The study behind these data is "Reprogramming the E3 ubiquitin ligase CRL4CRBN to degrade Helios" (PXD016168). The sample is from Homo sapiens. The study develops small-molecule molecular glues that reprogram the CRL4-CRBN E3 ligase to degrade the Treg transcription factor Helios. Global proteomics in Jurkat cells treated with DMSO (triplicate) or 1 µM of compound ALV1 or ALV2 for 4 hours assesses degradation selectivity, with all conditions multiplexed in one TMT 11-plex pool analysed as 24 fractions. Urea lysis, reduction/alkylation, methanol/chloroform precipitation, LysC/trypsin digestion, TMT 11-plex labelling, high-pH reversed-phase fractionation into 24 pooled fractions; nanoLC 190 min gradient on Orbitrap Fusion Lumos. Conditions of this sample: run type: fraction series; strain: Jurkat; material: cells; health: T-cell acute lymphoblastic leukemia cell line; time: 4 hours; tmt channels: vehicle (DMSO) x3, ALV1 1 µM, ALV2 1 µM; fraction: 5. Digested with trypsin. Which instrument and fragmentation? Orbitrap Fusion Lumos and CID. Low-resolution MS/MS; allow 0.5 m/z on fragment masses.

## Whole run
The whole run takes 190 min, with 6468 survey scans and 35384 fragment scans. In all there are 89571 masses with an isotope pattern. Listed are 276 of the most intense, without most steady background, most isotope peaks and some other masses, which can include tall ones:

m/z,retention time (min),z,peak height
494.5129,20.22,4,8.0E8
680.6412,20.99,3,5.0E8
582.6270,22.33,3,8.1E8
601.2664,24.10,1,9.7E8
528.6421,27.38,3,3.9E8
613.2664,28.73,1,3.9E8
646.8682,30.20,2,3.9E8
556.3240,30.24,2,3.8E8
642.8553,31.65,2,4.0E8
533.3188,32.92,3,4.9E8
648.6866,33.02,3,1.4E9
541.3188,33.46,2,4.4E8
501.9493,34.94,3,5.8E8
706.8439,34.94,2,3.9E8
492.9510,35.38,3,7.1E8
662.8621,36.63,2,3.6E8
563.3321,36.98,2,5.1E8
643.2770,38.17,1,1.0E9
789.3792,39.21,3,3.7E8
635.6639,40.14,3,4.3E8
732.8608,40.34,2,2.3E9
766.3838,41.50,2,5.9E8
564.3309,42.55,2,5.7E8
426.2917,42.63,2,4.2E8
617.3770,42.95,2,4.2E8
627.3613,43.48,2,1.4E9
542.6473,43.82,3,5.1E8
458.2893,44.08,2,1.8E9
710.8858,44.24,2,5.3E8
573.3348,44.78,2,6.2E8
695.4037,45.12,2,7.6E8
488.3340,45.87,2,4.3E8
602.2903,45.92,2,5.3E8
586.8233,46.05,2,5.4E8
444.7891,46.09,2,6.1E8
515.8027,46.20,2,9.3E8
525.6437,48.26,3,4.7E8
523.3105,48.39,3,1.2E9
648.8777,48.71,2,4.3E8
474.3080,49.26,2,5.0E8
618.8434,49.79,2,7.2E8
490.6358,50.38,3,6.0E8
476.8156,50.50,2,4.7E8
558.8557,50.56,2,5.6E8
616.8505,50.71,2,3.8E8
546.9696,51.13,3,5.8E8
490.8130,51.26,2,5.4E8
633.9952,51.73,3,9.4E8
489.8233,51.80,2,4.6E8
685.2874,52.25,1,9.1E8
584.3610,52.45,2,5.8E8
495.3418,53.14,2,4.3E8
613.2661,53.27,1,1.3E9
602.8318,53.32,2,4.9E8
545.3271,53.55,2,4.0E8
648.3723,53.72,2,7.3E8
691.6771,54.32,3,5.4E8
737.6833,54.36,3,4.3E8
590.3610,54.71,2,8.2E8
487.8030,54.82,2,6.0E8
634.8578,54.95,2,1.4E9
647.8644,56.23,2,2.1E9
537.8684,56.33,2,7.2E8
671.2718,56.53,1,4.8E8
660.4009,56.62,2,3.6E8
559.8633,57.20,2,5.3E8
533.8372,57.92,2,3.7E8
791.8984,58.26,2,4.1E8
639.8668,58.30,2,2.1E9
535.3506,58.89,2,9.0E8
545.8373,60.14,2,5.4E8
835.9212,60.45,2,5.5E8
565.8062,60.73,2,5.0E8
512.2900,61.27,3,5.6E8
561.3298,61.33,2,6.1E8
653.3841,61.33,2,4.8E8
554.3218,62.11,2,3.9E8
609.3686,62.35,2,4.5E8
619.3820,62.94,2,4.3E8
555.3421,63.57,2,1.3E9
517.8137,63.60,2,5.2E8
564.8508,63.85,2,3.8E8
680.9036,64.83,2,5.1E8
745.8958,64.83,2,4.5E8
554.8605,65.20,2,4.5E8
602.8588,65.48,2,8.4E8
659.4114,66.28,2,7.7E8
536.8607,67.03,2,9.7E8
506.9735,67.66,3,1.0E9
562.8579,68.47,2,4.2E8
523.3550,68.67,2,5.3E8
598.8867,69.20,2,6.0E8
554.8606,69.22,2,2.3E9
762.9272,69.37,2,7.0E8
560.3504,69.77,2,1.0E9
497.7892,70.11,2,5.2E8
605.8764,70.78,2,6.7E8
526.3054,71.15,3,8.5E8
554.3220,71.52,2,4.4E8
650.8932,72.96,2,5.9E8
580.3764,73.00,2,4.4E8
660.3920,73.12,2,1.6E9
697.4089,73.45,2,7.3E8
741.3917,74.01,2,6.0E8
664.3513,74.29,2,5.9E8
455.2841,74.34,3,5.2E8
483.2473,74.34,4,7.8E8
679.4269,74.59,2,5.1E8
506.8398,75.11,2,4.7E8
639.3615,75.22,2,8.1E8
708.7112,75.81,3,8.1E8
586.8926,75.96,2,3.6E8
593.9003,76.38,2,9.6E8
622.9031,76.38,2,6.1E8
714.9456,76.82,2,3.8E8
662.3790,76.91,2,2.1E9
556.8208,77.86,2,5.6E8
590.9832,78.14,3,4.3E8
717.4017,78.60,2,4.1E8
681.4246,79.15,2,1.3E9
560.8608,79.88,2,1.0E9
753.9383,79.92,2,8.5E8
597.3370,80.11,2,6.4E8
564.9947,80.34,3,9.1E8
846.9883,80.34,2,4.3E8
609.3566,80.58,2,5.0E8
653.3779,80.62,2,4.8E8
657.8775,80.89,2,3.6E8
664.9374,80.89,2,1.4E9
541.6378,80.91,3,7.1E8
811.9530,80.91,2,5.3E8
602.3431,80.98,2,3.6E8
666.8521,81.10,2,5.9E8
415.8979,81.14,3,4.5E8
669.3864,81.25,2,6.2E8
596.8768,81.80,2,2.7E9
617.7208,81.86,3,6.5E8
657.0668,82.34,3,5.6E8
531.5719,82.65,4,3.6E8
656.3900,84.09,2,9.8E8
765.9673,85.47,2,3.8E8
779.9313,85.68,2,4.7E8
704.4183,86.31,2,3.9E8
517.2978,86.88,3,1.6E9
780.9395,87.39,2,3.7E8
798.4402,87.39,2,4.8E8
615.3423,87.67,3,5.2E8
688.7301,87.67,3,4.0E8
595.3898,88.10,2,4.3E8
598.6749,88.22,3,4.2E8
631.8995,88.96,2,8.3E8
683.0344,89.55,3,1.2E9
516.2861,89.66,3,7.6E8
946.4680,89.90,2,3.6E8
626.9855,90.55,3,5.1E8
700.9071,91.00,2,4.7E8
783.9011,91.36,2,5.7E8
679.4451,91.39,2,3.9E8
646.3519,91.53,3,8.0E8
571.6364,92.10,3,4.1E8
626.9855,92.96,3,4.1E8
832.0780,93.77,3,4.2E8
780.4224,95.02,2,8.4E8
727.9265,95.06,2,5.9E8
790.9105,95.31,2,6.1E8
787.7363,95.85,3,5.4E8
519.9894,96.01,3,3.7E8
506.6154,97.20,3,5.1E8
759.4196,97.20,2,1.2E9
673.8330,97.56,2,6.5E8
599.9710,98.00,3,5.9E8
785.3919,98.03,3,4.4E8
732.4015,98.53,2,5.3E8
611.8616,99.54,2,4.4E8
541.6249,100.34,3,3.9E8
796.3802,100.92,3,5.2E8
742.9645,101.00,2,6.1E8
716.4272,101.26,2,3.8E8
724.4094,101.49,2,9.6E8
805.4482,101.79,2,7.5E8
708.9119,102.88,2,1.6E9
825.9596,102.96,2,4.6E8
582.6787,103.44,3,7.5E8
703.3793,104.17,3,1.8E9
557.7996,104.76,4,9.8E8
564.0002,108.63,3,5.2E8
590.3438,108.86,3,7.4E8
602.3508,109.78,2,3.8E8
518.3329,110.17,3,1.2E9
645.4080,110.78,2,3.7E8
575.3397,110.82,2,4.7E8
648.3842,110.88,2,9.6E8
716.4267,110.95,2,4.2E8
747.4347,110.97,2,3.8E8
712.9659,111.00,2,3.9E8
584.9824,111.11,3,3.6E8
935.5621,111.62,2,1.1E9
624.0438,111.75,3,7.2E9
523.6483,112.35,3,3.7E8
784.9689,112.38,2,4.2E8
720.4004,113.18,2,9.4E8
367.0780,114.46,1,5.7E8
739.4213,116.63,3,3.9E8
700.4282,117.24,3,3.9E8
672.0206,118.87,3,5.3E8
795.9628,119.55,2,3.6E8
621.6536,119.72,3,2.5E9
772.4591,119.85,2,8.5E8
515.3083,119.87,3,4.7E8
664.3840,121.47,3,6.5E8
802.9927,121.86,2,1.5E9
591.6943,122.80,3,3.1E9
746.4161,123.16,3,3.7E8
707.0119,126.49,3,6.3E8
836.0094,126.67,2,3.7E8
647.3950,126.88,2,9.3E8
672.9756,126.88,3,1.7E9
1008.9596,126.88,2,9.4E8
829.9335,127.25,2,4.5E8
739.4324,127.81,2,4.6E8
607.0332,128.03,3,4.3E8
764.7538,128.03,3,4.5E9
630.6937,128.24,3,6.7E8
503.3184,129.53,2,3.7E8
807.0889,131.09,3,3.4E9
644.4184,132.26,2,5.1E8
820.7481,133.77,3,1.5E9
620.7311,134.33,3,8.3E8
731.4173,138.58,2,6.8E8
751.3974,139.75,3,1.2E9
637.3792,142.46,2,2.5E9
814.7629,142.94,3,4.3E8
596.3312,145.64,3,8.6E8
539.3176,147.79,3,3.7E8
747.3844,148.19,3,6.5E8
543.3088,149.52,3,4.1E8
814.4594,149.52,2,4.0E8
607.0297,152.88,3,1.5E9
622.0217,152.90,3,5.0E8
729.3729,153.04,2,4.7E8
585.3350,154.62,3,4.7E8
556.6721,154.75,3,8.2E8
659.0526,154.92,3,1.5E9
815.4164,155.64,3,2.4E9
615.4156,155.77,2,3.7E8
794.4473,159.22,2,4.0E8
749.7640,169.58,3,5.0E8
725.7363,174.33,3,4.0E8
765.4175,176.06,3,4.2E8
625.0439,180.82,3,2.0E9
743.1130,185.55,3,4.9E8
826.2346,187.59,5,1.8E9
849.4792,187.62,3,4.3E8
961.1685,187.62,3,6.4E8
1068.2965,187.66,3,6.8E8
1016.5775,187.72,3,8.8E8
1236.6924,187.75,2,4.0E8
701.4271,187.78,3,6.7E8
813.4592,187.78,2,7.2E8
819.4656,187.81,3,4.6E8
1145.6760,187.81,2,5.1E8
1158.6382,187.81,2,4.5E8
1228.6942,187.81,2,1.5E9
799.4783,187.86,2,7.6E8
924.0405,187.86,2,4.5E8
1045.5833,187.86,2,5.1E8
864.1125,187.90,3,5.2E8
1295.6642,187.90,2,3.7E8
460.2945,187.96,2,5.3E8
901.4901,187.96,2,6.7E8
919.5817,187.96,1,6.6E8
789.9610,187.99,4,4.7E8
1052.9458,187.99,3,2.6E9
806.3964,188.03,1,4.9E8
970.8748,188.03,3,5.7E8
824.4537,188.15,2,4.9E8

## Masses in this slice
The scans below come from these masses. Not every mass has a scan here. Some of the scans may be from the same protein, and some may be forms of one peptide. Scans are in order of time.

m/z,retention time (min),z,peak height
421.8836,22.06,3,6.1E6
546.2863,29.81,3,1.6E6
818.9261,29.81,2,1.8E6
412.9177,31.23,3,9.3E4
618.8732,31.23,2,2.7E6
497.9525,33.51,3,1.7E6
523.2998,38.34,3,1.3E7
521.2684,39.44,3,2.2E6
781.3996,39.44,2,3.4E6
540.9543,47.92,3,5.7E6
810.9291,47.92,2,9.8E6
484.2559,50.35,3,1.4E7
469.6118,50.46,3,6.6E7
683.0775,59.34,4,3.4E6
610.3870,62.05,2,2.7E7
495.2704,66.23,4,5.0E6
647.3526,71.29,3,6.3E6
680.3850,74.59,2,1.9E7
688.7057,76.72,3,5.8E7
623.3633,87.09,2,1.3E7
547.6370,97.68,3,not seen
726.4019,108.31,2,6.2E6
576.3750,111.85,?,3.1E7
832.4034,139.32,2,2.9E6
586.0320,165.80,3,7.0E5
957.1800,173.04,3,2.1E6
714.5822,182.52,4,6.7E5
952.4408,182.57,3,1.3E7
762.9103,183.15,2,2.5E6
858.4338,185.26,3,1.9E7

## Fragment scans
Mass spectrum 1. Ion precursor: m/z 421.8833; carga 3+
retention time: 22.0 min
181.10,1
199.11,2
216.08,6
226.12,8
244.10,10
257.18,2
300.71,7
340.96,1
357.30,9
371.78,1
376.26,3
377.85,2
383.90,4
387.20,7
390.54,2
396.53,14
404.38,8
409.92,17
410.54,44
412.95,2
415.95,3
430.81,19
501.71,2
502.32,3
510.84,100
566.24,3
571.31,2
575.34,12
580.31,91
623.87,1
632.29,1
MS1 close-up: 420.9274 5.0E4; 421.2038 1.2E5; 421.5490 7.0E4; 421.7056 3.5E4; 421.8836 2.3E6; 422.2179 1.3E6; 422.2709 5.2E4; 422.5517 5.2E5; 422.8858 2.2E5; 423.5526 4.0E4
Putative IDs:
  NEC[+57.0215]FLSHK[+229.1629] (prob. 0.99)
Source protein: Albumin (ALB, P02769, Bos taurus), a common contaminant
Peak assignments:
  216.08 a2+
  226.12 b2-H2O+
  244.10 b2+
  300.71 y3++
  357.30 y4++
  387.20 b3-NH3+
  404.38 b3+
  415.95 prec-H2O+++
  430.81 y5++
  510.84 y6++
  575.34 y7++

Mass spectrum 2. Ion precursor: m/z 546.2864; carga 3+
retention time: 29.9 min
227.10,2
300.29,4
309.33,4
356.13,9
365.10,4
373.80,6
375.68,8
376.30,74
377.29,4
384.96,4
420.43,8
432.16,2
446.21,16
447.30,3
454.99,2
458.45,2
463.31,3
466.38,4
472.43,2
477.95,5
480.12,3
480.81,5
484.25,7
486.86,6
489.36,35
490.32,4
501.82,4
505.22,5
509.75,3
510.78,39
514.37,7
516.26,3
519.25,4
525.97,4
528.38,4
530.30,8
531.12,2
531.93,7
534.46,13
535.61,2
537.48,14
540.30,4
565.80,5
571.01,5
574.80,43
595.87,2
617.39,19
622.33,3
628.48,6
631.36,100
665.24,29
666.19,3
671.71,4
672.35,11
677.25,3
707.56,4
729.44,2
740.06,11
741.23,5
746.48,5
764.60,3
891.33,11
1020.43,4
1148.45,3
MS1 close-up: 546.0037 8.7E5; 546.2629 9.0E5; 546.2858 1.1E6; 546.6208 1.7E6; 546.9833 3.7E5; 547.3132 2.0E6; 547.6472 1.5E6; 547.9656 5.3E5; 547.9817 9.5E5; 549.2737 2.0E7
Putative IDs:
  [+229.1629]-QM[+15.9949]C[+57.0215]PEEQLK[+229.1629] (prob. 0.99)
Source protein: Nuclear body protein SP140-like protein (SP140L, Q9H930) (or a close relative)
Peak assignments:
  373.80 y4++
  376.30 y1+
  377.29 y1+ M+1
  446.21 b5++
  486.86 y6++
  489.36 y2+
  490.32 y2+ M+1
  505.22 b2+
  510.78 b6++
  574.80 b7++
  617.39 y3+
  631.36 b8++
  665.24 b3+
  666.19 b3+ M+1
  729.44 y4-NH3+
  746.48 y4+
  891.33 b5+
  1020.43 b6+
  1148.45 b7+

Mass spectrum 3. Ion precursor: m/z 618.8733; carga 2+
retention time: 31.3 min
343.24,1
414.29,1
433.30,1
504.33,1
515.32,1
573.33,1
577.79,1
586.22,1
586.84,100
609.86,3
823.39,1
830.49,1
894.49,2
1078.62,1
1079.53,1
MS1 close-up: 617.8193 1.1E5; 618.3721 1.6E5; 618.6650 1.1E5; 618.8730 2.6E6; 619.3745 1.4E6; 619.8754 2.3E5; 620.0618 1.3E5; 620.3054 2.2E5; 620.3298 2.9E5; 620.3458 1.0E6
Putative IDs:
  [+229.1629]-LATAM[+15.9949]AGK[+229.1629] (prob. 0.90)
Source protein: Protein SDA1 homolog (SDAD1, Q9NVU7)
Peak assignments:
  343.24 b1+
  414.29 b2+
  433.30 y2+
  504.33 y3+
  515.32 b3+
  609.86 prec-H2O++

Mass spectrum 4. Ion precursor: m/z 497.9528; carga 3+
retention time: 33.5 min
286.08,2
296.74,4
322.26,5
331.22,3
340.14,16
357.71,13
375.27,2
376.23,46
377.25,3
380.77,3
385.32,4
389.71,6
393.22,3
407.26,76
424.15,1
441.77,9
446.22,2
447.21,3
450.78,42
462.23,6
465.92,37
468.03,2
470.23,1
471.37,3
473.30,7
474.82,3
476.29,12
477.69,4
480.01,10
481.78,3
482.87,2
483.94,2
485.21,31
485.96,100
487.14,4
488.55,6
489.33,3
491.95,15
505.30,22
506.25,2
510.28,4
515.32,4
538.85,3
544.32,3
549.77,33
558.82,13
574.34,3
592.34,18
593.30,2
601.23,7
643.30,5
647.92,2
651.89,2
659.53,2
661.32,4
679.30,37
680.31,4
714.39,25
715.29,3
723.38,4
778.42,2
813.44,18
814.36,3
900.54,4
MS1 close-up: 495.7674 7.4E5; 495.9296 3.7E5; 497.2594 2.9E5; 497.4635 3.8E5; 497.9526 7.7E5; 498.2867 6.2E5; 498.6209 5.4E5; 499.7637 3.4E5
Putative IDs:
  [+229.1629]-ADGQLVSSEK[+229.1629] (prob. 0.99)
Source protein: Nuclear body protein SP140-like protein (SP140L, Q9H930)
Peak assignments:
  340.14 y4++
  357.71 b5++
  376.23 y1+
  377.25 y1+ M+1
  389.71 y5++
  407.26 b6++
  441.77 b7-H2O++
  450.78 b7++
  473.30 b3+
  485.21 b8-H2O++
  491.95 prec-H2O+++
  505.30 y2+
  506.25 y2+ M+1
  510.28 y7++
  538.85 y8++
  549.77 b9-H2O++
  558.82 b9++
  574.34 y3-H2O+
  592.34 y3+
  593.30 y3+ M+1
  601.23 b4+
  661.32 y4-H2O+
  679.30 y4+
  680.31 y4+ M+1
  714.39 b5+
  715.29 b5+ M+1
  778.42 y5+
  813.44 b6+
  814.36 b6+ M+1
  900.54 b7+

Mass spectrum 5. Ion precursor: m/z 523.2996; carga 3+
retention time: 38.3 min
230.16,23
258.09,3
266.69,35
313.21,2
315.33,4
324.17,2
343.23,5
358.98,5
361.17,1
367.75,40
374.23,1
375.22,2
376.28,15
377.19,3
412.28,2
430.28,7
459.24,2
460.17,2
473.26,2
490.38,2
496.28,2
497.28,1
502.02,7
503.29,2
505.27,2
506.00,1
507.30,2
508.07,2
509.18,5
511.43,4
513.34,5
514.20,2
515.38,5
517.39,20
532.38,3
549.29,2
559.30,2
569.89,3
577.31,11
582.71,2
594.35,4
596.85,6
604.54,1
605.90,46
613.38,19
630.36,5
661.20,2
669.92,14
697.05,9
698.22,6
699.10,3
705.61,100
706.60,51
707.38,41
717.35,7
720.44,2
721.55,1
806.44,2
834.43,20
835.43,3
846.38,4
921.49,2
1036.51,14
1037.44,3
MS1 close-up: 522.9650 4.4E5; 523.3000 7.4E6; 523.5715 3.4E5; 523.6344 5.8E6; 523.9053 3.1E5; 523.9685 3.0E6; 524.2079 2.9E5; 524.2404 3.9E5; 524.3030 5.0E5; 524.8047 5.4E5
Putative IDs:
  [+229.1629]-LSFQESDRK[+229.1629] (prob. 0.99)
Source protein: Nuclear body protein SP140-like protein (SP140L, Q9H930)
Peak assignments:
  266.69 y2++
  343.23 b1+
  367.75 y4++
  376.28 y1+
  377.19 y1+ M+1
  430.28 b2+
  515.38 y2-NH3+
  517.39 prec-H2O+++
  532.38 y2+
  559.30 b3-H2O+
  569.89 y7++
  577.31 b3+
  596.85 b8++
  613.38 y8++
  630.36 y3-NH3+
  834.43 b5+
  835.43 b5+ M+1
  921.49 b6+
  1036.51 b7+
  1037.44 b7+ M+1

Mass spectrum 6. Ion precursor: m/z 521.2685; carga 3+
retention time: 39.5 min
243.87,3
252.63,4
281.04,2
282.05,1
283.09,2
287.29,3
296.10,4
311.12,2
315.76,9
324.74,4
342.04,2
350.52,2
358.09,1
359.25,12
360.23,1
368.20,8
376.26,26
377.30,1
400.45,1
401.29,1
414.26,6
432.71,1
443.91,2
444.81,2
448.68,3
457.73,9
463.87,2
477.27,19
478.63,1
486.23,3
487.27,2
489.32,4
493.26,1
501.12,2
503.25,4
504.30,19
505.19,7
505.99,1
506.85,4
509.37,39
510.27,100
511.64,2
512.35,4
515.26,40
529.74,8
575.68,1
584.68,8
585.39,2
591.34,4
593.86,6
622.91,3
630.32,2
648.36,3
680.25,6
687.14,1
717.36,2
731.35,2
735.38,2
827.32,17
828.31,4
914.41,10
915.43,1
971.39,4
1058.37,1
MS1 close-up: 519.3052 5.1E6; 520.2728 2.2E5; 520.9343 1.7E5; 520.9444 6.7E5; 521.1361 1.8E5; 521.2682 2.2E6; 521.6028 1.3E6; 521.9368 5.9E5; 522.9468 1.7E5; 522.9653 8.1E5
Putative IDs:
  [+229.1629]-DDYGFSGSQK[+229.1629] (prob. 0.99)
Source protein: Serine/threonine-protein kinase WNK1 (WNK1, Q9H4A3)
Peak assignments:
  252.63 y2++
  324.74 y4++
  359.25 y1-NH3+ or y5-H2O++
  368.20 y5++
  376.26 y1+
  377.30 y1+ M+1
  414.26 b5++
  448.68 b6-H2O++
  457.73 b6++
  477.27 b7-H2O++
  504.30 y2+
  505.19 y2+ M+1
  515.26 prec-H2O+++
  529.74 b8++
  584.68 b9-H2O++
  591.34 y3+
  593.86 b9++
  630.32 y4-H2O+
  648.36 y4+
  680.25 b4+
  735.38 y5+
  827.32 b5+
  828.31 b5+ M+1
  914.41 b6+
  915.43 b6+ M+1
  971.39 b7+

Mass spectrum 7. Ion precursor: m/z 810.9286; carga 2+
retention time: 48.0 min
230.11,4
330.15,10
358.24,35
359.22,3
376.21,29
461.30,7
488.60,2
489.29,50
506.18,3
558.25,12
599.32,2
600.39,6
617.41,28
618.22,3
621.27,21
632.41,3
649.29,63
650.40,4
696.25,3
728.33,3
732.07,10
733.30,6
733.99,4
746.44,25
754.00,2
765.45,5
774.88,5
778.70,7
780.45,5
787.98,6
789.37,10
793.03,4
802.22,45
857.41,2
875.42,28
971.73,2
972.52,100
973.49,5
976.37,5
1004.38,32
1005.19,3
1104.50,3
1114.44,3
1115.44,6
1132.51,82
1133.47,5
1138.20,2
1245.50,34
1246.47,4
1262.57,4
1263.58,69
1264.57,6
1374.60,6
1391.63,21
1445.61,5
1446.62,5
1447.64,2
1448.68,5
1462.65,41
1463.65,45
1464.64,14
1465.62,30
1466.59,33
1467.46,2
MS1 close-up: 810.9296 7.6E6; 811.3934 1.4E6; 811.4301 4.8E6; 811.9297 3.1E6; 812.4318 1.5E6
Against scan 2, this peptide measures about 15.99 Da lighter. Recurring here: scan 2's y1+, y3+ and y4+. Moved by the same mass: that scan's b3+ to 649.29, b6+ to 1004.38.
Putative IDs:
  [+229.1629]-QMC[+57.0215]PEEQLK[+229.1629] (prob. 0.99)
Source protein: Nuclear body protein SP140-like protein (SP140L, Q9H930) (or a close relative)
Peak assignments:
  330.15 a1+
  358.24 b1+
  376.21 y1+
  461.30 a2+
  489.29 y2+ or b2+
  558.25 y7-H2O++ or y7-NH3++
  599.32 y3-H2O+
  600.39 y3-NH3+
  617.41 y3+
  618.22 y3+ M+1
  621.27 a3+
  649.29 b3+
  650.40 b3+ M+1
  746.44 y4+
  802.22 prec-H2O++
  875.42 y5+ or b5+
  972.52 y6+
  973.49 y6+ M+1
  976.37 a6+
  1004.38 b6+
  1005.19 b6+ M+1
  1104.50 a7+
  1114.44 b7-H2O+
  1132.51 y7+
  1133.47 y7+ M+1
  1245.50 b8+
  1246.47 b8+ M+1
  1263.58 y8+
  1264.57 y8+ M+1

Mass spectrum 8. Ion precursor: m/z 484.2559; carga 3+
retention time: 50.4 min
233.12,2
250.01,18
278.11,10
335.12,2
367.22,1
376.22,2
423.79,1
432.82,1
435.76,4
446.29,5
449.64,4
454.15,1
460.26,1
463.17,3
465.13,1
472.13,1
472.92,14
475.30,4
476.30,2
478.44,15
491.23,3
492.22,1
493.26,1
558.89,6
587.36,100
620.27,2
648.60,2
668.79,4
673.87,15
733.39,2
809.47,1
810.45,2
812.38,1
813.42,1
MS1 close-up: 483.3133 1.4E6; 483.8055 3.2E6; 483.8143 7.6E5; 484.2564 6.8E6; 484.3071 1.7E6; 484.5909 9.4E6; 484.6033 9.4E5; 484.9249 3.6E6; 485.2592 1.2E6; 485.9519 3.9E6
Putative IDs:
  NYGFVHIEDK[+229.1629] (prob. 0.99)
Source protein: RNA-binding protein 4 (RBM4, Q9BWF3) (or a close relative)
Peak assignments:
  250.01 a2+
  278.11 b2+
  435.76 y5++
  446.29 y9+++
  478.44 prec-H2O+++
  491.23 y2+
  558.89 y7++
  587.36 y8++
  620.27 y3+
  668.79 y9++
  733.39 y4+

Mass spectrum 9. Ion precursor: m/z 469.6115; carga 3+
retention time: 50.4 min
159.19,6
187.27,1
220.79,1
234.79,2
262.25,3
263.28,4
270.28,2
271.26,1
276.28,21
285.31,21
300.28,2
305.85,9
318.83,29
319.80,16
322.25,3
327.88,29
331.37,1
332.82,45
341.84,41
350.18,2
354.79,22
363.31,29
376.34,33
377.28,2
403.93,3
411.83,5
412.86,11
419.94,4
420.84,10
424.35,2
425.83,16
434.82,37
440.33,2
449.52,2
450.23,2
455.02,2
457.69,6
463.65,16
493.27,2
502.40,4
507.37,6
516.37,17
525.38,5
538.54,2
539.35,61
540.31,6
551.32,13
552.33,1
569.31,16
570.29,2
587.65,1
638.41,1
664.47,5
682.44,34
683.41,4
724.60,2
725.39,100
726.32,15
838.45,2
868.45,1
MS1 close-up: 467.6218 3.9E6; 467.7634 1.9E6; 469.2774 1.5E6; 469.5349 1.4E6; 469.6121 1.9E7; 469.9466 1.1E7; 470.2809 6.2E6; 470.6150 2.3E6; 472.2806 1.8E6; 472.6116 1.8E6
Putative IDs:
  [+229.1629]-THTIWYK[+229.1629] (prob. 0.99)
Source protein: E3 ubiquitin-protein ligase TRIP12 (TRIP12, Q14669)
Peak assignments:
  159.19 imm(W)
  276.28 b3-H2O++
  285.31 b3++
  332.82 b4-H2O++
  341.84 b4++
  363.31 y3++
  376.34 y1+
  377.28 y1+ M+1
  419.94 y4++
  425.83 b5-H2O++
  434.82 b5++
  440.33 a2+
  450.23 b2-H2O+
  463.65 prec-H2O+++
  507.37 b6-H2O++
  516.37 b6++
  539.35 y2+
  540.31 y2+ M+1
  551.32 b3-H2O+
  552.33 b3-H2O+ M+1
  569.31 b3+
  570.29 b3+ M+1
  664.47 b4-H2O+
  682.44 b4+
  683.41 b4+ M+1
  725.39 y3+
  726.32 y3+ M+1
  868.45 b5+

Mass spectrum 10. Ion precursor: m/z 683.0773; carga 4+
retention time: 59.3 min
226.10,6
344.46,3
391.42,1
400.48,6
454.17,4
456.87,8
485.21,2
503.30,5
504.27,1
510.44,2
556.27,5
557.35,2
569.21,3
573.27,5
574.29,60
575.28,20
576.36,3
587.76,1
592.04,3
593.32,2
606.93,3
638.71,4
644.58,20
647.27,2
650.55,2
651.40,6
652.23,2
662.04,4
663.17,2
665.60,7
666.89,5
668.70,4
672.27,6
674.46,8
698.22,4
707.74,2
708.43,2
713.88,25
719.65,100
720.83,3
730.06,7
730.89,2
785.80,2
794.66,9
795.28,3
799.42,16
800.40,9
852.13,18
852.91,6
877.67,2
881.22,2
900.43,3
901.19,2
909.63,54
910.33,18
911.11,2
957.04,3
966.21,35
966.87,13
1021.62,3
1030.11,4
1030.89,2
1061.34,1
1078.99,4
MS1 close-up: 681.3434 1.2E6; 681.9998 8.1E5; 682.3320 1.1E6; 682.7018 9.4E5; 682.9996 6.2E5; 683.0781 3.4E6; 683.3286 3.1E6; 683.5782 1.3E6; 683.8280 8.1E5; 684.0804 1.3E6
Putative IDs:
  [+229.1629]-TATAPQLDDEEM[+15.9949]YSAHMPAHLR (prob. 0.75)
  [+229.1629]-TATAPQLDDEEMYSAHM[+15.9949]PAHLR (prob. 0.20)
Source protein: Marginal zone B- and B1-cell-specific protein (MZB1, Q8WU39)
Peak assignments under the best match:
  503.30 b3+
  504.27 b3+ M+1
  556.27 b4-H2O+
  557.35 b4-H2O+ M+1
  574.29 b4+
  575.28 b4+ M+1
  593.32 y5+
  644.58 y16+++
  665.60 y11++
  719.65 y18+++
  730.06 y12++
  794.66 y13++ or y21-H2O+++
  799.42 b6+
  800.40 b6+ M+1
  852.13 y14++
  909.63 y15++
  966.21 y16++
  1030.11 y17++

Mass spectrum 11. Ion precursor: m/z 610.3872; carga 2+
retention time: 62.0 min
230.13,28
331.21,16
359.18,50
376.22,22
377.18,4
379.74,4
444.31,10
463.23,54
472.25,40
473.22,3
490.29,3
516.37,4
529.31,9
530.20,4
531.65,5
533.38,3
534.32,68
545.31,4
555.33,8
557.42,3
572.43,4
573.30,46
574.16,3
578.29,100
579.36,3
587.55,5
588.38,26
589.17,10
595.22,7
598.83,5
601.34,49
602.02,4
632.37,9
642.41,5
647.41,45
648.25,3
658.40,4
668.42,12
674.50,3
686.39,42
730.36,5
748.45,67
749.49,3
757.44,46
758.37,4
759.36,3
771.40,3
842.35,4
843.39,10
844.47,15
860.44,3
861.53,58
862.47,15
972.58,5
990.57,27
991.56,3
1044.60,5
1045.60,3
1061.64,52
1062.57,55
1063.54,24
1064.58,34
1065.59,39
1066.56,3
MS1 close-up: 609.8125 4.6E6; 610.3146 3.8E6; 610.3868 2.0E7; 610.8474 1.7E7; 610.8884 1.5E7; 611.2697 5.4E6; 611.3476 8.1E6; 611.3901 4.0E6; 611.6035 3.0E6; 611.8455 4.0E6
Putative IDs:
  [+229.1629]-ELTLASK[+229.1629] (prob. 0.99)
Source protein: Pre-mRNA cleavage complex 2 protein Pcf11 (PCF11, O94913)
Peak assignments:
  331.21 a1+
  359.18 b1+
  376.22 y1+
  377.18 y1+ M+1
  444.31 a2+
  463.23 y2+
  472.25 b2+
  473.22 b2+ M+1
  516.37 y3-H2O+
  534.32 y3+
  545.31 a3+
  555.33 b3-H2O+
  573.30 b3+
  574.16 b3+ M+1
  601.34 prec-H2O++
  647.41 y4+
  648.25 y4+ M+1
  658.40 a4+
  668.42 b4-H2O+
  686.39 b4+
  730.36 y5-H2O+
  748.45 y5+
  749.49 y5+ M+1
  757.44 b5+
  758.37 b5+ M+1
  844.47 b6+
  861.53 y6+
  862.47 y6+ M+1

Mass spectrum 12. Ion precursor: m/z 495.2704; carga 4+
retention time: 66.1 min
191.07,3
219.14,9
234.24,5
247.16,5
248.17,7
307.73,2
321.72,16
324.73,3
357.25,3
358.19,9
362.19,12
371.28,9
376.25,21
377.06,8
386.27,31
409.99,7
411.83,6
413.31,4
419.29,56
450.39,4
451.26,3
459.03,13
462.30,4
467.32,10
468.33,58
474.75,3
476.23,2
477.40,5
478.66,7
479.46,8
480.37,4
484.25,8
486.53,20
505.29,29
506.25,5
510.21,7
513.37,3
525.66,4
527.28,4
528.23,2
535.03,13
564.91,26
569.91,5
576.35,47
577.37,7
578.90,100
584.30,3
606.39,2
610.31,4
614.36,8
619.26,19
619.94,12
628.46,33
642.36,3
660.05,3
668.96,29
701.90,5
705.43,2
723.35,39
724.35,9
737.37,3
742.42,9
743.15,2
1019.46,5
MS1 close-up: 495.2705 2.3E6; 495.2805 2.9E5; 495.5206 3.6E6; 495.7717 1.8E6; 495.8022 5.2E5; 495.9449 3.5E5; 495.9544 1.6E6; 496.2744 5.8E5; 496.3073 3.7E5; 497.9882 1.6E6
Putative IDs:
  [+229.1629]-QHFVYDHVFAEK[+229.1629] (prob. 0.99)
Source protein: Cerebellar degeneration-related protein 2 (CDR2, Q01850)
Peak assignments:
  248.17 b2++
  321.72 b3++
  358.19 b1+
  362.19 y4++ or b4-H2O++
  371.28 b4++
  376.25 y1+
  386.27 b7+++
  411.83 y5++
  419.29 b8+++
  467.32 a2+
  468.33 b9+++
  505.29 y2+
  506.25 y2+ M+1
  510.21 b6++
  535.03 b11+++ or y11-H2O+++
  576.35 y3+
  577.37 y3+ M+1
  578.90 b7++
  614.36 a3+
  619.26 y8++ or b8-H2O++
  628.46 b8++
  642.36 b3+
  668.96 y9++
  701.90 b9++
  705.43 y4-H2O+
  723.35 y4+
  737.37 b10++
  742.42 y10++
  1019.46 b6+

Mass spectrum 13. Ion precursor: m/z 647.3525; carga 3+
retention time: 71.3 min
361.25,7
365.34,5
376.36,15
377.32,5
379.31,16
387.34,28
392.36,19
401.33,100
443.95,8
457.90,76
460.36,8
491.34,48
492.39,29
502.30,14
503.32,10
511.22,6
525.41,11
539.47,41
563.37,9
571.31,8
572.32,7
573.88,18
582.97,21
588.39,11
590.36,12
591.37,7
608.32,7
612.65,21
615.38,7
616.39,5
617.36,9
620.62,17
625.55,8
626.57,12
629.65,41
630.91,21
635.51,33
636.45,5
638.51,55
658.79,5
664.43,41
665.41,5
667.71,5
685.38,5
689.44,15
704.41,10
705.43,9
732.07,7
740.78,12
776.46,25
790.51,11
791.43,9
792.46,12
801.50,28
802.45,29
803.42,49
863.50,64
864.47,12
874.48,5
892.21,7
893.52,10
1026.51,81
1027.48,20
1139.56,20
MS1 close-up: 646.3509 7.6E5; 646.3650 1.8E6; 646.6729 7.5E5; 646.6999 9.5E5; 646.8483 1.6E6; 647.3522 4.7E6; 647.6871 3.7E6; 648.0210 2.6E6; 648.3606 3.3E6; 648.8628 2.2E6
Putative IDs:
  [+229.1629]-LGYTHLYSSTQVSVR (prob. 0.99)
Source protein: Dolichyl-diphosphooligosaccharide--protein glycosyltransferase 48 kDa subunit (DDOST, P39656)
Peak assignments:
  361.25 y3+
  401.33 b5++
  457.90 b6++
  460.36 y4+
  539.47 b7++
  563.37 b3+
  571.31 y5-NH3+
  573.88 b8-H2O++
  582.97 b8++
  588.39 y5+
  617.36 b9-H2O++
  626.57 b9++
  664.43 b4+
  665.41 b4+ M+1
  689.44 y6+
  732.07 b11-H2O++
  740.78 b11++
  776.46 y7+
  790.51 b12++ or y14-H2O++
  801.50 b5+
  863.50 y8+
  864.47 y8+ M+1
  874.48 b14-H2O++
  1026.51 y9+
  1027.48 y9+ M+1
  1139.56 y10+

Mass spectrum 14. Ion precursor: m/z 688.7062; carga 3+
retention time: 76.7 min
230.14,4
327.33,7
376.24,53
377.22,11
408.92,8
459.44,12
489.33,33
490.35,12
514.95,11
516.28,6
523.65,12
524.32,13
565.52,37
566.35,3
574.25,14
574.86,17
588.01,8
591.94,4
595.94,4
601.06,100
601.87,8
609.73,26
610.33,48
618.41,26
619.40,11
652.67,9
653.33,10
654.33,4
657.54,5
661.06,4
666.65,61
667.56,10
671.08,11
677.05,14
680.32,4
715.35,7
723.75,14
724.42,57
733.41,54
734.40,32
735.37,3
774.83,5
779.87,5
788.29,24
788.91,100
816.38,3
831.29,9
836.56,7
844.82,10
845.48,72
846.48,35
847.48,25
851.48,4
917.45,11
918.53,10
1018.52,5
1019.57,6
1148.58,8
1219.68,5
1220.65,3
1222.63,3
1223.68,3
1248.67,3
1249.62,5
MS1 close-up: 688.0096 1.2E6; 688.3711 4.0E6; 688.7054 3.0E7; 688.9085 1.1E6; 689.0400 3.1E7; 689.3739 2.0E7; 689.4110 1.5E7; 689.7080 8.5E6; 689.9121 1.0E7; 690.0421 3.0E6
Putative IDs:
  [+229.1629]-SAQHYTETALDEIK[+229.1629] (prob. 0.99)
Source protein: SRSF protein kinase 2 (SRPK2, P78362)
Peak assignments:
  327.33 b4++
  376.24 y1+
  377.22 y1+ M+1
  408.92 b5++
  459.44 b6++ or y6++
  489.33 y2+
  490.35 y2+ M+1
  514.95 b7-H2O++
  516.28 b3+
  523.65 b7++
  565.52 b8-H2O++ or y8-H2O++
  574.25 y8++ or b8++
  601.06 b9-H2O++
  609.73 b9++
  618.41 y3+
  619.40 y3+ M+1
  653.33 b4+
  654.33 b4+ M+1
  666.65 b10++
  723.75 b11++
  733.41 y4+
  734.40 y4+ M+1
  774.83 y11++
  788.29 b12++
  816.38 b5+
  844.82 b13++
  846.48 y5+
  917.45 b6+ or y6+
  1018.52 y7+
  1248.67 y9+

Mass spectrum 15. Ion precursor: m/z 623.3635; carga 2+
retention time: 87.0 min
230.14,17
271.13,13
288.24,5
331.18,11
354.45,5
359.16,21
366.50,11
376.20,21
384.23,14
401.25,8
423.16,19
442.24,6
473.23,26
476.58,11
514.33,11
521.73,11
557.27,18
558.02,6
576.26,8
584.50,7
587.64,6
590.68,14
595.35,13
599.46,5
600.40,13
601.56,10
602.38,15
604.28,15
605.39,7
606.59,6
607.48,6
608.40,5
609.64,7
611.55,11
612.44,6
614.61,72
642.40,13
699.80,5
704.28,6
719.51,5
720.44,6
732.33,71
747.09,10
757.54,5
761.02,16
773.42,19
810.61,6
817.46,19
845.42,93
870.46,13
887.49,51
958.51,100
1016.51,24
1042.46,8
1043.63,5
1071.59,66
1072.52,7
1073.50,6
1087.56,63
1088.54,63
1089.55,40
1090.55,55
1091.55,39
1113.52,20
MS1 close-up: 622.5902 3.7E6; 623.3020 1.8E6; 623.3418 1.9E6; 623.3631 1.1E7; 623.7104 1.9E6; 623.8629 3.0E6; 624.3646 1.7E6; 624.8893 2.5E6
Putative IDs:
  [+229.1629]-ENMQILLR (prob. 0.99)
Source protein: Chaperone Ric-8B (RIC8B, Q9NVN3)
Peak assignments:
  271.13 y2-NH3+
  288.24 y2+
  331.18 a1+
  359.16 b1+
  384.23 y3-NH3+
  401.25 y3+
  473.23 b2+
  514.33 y4+
  576.26 a3+
  604.28 b3+
  605.39 b3+ M+1
  614.61 prec-H2O++
  642.40 y5+
  704.28 a4+
  732.33 b4+
  773.42 y6+
  817.46 a5+
  845.42 b5+
  870.46 y7-NH3+
  887.49 y7+
  958.51 b6+
  1071.59 b7+
  1072.52 b7+ M+1

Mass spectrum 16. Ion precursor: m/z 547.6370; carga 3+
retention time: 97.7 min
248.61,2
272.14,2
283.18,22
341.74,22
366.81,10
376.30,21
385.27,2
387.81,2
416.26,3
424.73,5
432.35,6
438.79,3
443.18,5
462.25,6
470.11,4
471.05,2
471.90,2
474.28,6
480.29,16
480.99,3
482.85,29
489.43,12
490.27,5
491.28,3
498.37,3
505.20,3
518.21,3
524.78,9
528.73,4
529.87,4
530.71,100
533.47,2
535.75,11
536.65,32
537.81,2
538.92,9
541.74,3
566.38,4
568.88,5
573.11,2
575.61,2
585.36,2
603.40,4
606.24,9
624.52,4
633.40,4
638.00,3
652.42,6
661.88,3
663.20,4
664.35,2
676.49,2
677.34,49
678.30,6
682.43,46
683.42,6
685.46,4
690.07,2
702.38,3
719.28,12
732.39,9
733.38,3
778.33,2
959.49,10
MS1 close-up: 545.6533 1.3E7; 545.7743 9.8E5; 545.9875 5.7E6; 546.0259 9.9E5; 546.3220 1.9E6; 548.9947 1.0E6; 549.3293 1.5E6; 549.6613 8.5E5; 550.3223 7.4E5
Putative IDs:
  [+229.1629]-FDGQPGQPSLLPR (prob. 0.99)
Source protein: Pre-mRNA cleavage complex 2 protein Pcf11 (PCF11, O94913)
Peak assignments:
  272.14 y2+
  341.74 y6++
  385.27 y3+
  480.29 b7++ or y4-H2O+
  482.85 y9++
  498.37 y4+
  585.36 y5+
  677.34 b4+
  678.30 b4+ M+1
  682.43 y6+
  683.42 y6+ M+1
  959.49 b7+

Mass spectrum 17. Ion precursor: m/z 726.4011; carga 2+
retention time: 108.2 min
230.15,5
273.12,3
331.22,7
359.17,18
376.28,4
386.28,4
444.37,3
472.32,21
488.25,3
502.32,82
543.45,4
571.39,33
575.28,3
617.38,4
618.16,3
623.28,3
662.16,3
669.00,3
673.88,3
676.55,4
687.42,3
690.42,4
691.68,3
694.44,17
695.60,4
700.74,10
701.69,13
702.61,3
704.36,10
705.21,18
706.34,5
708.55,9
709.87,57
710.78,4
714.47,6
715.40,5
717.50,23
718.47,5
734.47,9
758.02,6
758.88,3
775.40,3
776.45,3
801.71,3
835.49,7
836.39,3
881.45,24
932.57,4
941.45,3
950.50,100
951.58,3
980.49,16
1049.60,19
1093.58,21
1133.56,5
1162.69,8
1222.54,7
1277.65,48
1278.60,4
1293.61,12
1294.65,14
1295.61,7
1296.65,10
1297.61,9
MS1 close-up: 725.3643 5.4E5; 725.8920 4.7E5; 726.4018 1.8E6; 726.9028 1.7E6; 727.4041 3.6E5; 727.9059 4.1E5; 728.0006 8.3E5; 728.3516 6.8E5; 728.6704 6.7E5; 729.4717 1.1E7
Putative IDs:
  [+229.1629]-ELVYTDVLDR (prob. 0.99)
Source protein: Marginal zone B- and B1-cell-specific protein (MZB1, Q8WU39)
Peak assignments:
  273.12 y2-NH3+
  331.22 a1+
  359.17 b1+
  386.28 y3-NH3+
  444.37 a2+
  472.32 b2+
  502.32 y4+
  543.45 a3+
  571.39 b3+
  617.38 y5+
  717.50 prec-H2O++
  734.47 b4+
  835.49 b5+
  836.39 b5+ M+1
  881.45 y7+
  932.57 b6-H2O+
  950.50 b6+
  951.58 b6+ M+1
  980.49 y8+
  1049.60 b7+
  1093.58 y9+
  1162.69 b8+
  1277.65 b9+
  1278.60 b9+ M+1

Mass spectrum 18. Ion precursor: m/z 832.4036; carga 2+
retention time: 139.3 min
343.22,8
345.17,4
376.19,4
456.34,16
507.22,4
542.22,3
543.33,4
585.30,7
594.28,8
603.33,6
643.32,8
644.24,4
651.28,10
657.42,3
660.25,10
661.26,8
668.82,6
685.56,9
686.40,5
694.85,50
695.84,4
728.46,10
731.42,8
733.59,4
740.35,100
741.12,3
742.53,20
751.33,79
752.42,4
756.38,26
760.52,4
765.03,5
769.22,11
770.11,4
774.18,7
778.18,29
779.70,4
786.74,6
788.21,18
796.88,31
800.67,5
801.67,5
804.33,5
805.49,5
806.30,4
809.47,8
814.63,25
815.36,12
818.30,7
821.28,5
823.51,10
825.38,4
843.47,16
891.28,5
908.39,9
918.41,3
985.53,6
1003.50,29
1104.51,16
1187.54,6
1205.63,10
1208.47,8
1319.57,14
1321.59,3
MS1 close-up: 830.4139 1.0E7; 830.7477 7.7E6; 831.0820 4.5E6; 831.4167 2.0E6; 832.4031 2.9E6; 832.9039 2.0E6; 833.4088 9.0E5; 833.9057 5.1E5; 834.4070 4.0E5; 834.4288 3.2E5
Putative IDs: not identified

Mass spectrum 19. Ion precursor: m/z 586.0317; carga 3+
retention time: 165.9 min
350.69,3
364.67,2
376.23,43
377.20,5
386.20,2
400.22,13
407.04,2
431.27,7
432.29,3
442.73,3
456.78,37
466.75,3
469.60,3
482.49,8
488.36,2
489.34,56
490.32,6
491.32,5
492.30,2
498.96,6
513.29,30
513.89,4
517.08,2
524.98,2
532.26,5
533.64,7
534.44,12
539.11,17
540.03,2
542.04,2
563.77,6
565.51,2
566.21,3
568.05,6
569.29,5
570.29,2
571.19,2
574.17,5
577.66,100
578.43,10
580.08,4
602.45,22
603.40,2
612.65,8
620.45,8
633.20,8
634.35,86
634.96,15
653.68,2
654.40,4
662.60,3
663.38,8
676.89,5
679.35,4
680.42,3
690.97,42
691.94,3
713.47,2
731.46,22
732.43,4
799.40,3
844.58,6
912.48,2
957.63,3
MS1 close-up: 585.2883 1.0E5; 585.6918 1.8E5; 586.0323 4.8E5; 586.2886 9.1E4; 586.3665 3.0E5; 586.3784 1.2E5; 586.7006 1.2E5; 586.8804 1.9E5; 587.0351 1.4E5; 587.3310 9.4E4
Putative IDs:
  [+229.1629]-TTHMVLLEIIK[+229.1629] (prob. 0.99)
Source protein: Peroxisomal membrane protein PMP34 (SLC25A17, O43808)
Peak assignments:
  376.23 y1+
  377.20 y1+ M+1
  400.22 b5++
  456.78 b6++
  489.34 y2+
  490.32 y2+ M+1
  513.29 b7++
  577.66 b8++
  602.45 y3+
  603.40 y3+ M+1
  634.35 b9++
  690.97 b10++
  731.46 y4+
  732.43 y4+ M+1
  799.40 b5+
  844.58 y5+
  912.48 b6+
  957.63 y6+

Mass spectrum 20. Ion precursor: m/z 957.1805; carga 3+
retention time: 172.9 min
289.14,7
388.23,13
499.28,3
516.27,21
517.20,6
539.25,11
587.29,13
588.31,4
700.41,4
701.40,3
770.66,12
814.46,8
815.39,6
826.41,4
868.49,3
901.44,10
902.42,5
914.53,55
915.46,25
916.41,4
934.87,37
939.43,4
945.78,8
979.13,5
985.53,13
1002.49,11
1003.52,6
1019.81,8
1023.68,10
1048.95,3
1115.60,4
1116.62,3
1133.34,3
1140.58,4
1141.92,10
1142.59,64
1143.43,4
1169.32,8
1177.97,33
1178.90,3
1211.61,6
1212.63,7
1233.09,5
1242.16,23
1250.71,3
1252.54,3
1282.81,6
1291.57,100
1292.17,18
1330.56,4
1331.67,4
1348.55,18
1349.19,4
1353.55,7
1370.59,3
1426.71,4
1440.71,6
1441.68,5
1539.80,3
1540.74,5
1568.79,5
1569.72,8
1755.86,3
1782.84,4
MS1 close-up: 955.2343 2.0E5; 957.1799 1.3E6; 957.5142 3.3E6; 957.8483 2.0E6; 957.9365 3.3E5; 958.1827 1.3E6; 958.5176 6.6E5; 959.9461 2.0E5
Putative IDs:
  [+229.1629]-ISQEQVPEASQLSQLTSNLAQVNR (prob. 0.99)
Source protein: Zinc finger and BTB domain-containing protein 2 (ZBTB2, Q8N680)
Peak assignments:
  289.14 y2+
  388.23 y3+
  499.28 y4-NH3+
  516.27 y4+
  517.20 y4+ M+1
  587.29 y5+
  588.31 y5+ M+1
  700.41 y6+
  770.66 b12++
  814.46 y7+
  901.44 y8+
  902.42 y8+ M+1
  914.53 b6+
  915.46 b6+ M+1
  934.87 b15++
  1002.49 y9+
  1003.52 y9+ M+1
  1019.81 b17-H2O++ or y19-NH3++
  1115.60 y10+
  1116.62 y10+ M+1
  1140.58 b8+
  1142.59 b19++
  1177.97 b20++
  1211.61 b9+
  1291.57 b22++
  1330.56 y12+
  1348.55 b23++
  1426.71 b11+
  1539.80 b12+

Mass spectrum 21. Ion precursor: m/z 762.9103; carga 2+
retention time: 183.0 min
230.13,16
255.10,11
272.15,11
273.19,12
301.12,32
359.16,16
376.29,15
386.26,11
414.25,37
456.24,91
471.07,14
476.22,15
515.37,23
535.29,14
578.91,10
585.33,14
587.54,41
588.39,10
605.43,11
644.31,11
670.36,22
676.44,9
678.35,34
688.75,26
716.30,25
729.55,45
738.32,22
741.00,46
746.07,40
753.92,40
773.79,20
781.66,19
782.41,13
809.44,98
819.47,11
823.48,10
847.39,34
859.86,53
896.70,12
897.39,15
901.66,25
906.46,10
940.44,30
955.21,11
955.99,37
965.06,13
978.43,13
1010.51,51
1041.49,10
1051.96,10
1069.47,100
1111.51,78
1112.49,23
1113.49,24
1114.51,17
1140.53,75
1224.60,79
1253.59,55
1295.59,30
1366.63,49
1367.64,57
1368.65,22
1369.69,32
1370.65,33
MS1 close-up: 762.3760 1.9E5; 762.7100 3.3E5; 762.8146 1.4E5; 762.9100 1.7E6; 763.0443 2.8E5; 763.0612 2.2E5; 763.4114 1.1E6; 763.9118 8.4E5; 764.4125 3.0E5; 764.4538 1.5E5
Putative IDs:
  [+229.1629]-ALTYMMEALPR (prob. 0.99)
Source protein: E3 ubiquitin-protein ligase TRIP12 (TRIP12, Q14669)
Peak assignments:
  255.10 y2-NH3+
  272.15 y2+
  273.19 a1+
  301.12 b1+
  359.16 y6++
  386.26 a2+
  414.25 b2+
  456.24 y4+
  515.37 b3+
  585.33 y5+
  678.35 b4+
  716.30 y6+
  753.92 prec-H2O++
  809.44 b5+
  847.39 y7+
  940.44 b6+
  1010.51 y8+
  1041.49 a7+
  1069.47 b7+
  1111.51 y9+
  1112.49 y9+ M+1
  1140.53 b8+
  1224.60 y10+
  1253.59 b9+

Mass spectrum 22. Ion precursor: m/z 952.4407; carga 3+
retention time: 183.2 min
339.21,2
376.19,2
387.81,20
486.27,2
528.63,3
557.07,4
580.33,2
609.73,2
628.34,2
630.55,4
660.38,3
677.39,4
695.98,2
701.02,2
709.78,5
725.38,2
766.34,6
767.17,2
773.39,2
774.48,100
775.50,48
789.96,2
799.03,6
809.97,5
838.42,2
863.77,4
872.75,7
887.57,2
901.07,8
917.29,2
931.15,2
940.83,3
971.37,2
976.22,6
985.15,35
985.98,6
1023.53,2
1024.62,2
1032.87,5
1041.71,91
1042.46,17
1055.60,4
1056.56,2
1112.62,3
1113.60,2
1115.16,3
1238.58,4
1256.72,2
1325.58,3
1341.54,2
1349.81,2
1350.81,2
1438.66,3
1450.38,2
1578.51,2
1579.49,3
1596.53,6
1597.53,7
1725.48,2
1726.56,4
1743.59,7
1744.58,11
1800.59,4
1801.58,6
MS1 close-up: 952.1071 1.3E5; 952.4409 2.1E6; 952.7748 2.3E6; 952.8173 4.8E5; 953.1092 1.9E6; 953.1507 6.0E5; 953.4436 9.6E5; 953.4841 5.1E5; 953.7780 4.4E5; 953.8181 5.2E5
Putative IDs:
  [+229.1629]-NQDDDDDDDDGFFGPALPPGFK[+229.1629] (prob. 0.90)
Source protein: GPALPP motifs-containing protein 1 (GPALPP1, Q8IXQ4)
Peak assignments:
  339.21 y4++
  376.19 y1+
  387.81 y5++
  580.33 y3+
  630.55 y10++
  660.38 y4-NH3+
  677.39 y4+
  774.48 y5+
  775.50 y5+ M+1
  887.57 y6+
  901.07 b14++
  985.15 b16++
  1041.71 b17++
  1055.60 y8+
  1056.56 y8+ M+1
  1112.62 y9+
  1113.60 y9+ M+1
  1256.72 y21++
  1579.49 b12-NH3+
  1596.53 b12+
  1597.53 b12+ M+1
  1726.56 b13-NH3+
  1743.59 b13+
  1800.59 b14+

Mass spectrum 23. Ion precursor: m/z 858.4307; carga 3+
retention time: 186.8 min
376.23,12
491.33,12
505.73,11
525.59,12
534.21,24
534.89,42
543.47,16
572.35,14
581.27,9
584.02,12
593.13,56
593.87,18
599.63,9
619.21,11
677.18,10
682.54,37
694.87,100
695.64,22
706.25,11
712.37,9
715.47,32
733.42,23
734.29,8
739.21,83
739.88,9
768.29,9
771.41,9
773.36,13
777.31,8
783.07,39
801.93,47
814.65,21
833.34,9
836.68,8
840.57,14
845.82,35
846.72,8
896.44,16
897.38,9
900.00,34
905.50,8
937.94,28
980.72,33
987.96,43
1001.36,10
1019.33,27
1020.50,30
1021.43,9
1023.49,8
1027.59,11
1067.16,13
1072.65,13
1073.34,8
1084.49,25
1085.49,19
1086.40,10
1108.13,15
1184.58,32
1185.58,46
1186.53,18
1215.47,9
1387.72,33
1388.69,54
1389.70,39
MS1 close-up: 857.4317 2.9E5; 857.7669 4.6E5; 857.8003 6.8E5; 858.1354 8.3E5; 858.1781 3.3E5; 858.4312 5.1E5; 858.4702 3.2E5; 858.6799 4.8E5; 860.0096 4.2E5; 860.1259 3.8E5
Putative IDs: none found

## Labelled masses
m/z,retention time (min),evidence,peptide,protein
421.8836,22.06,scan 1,NEC[+57.0215]FLSHK[+229.1629],"ALB of Bos taurus, a contaminant"
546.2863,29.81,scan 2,[+229.1629]-QM[+15.9949]C[+57.0215]PEEQLK[+229.1629],SP140L (or a close relative)
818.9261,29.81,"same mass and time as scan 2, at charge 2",[+229.1629]-QM[+15.9949]C[+57.0215]PEEQLK[+229.1629],SP140L (or a close relative)
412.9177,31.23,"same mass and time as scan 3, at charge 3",[+229.1629]-LATAM[+15.9949]AGK[+229.1629],SDAD1
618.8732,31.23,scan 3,[+229.1629]-LATAM[+15.9949]AGK[+229.1629],SDAD1
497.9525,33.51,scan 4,[+229.1629]-ADGQLVSSEK[+229.1629],SP140L
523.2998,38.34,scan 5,[+229.1629]-LSFQESDRK[+229.1629],SP140L
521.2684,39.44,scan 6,[+229.1629]-DDYGFSGSQK[+229.1629],WNK1
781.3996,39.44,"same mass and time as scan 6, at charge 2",[+229.1629]-DDYGFSGSQK[+229.1629],WNK1
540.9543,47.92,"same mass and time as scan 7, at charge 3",[+229.1629]-QMC[+57.0215]PEEQLK[+229.1629],SP140L (or a close relative)
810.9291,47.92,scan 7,[+229.1629]-QMC[+57.0215]PEEQLK[+229.1629],SP140L (or a close relative)
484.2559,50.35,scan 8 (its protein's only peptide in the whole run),NYGFVHIEDK[+229.1629],RBM4 (or a close relative) (rests on one peptide)
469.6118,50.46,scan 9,[+229.1629]-THTIWYK[+229.1629],TRIP12
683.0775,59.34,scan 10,[+229.1629]-TATAPQLDDEEM[+15.9949]YSAHMPAHLR (site uncertain),MZB1
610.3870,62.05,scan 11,[+229.1629]-ELTLASK[+229.1629],PCF11
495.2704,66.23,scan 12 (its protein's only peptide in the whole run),[+229.1629]-QHFVYDHVFAEK[+229.1629],CDR2 (rests on one peptide)
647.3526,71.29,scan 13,[+229.1629]-LGYTHLYSSTQVSVR,DDOST
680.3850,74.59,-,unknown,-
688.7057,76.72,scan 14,[+229.1629]-SAQHYTETALDEIK[+229.1629],SRPK2
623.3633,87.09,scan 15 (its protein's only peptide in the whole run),[+229.1629]-ENMQILLR,RIC8B (rests on one peptide)
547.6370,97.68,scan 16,[+229.1629]-FDGQPGQPSLLPR,PCF11
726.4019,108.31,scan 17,[+229.1629]-ELVYTDVLDR,MZB1
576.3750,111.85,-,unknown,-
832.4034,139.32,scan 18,unknown,-
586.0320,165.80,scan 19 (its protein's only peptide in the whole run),[+229.1629]-TTHMVLLEIIK[+229.1629],SLC25A17 (rests on one peptide)
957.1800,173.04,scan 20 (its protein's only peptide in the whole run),[+229.1629]-ISQEQVPEASQLSQLTSNLAQVNR,ZBTB2 (rests on one peptide)
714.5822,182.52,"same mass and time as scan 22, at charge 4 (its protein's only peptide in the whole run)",[+229.1629]-NQDDDDDDDDGFFGPALPPGFK[+229.1629],GPALPP1 (rests on one peptide)
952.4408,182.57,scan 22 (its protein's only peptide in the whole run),[+229.1629]-NQDDDDDDDDGFFGPALPPGFK[+229.1629],GPALPP1 (rests on one peptide)
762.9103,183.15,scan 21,[+229.1629]-ALTYMMEALPR,TRIP12
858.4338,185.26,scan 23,unknown,-

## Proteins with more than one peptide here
- Scans 2, 4, 5 and 7: 3 peptides of Nuclear body protein SP140-like protein (SP140L, Q9H930). These scans cover residues 152-160, 239-248 and 467-475 of its 580 residues. 1 of the peptides could also come from a close relative.
- Scans 9 and 21: 2 peptides of E3 ubiquitin-protein ligase TRIP12 (TRIP12, Q14669). These scans cover residues 504-514 and 1393-1399 of its 1992 residues.
- Scans 10 and 17: 2 peptides of Marginal zone B- and B1-cell-specific protein (MZB1, Q8WU39). These scans cover residues 28-49 and 84-93 of its 189 residues.
- Scans 11 and 16: 2 peptides of Pre-mRNA cleavage complex 2 protein Pcf11 (PCF11, O94913). These scans cover residues 655-661 and 1039-1051 of its 1555 residues.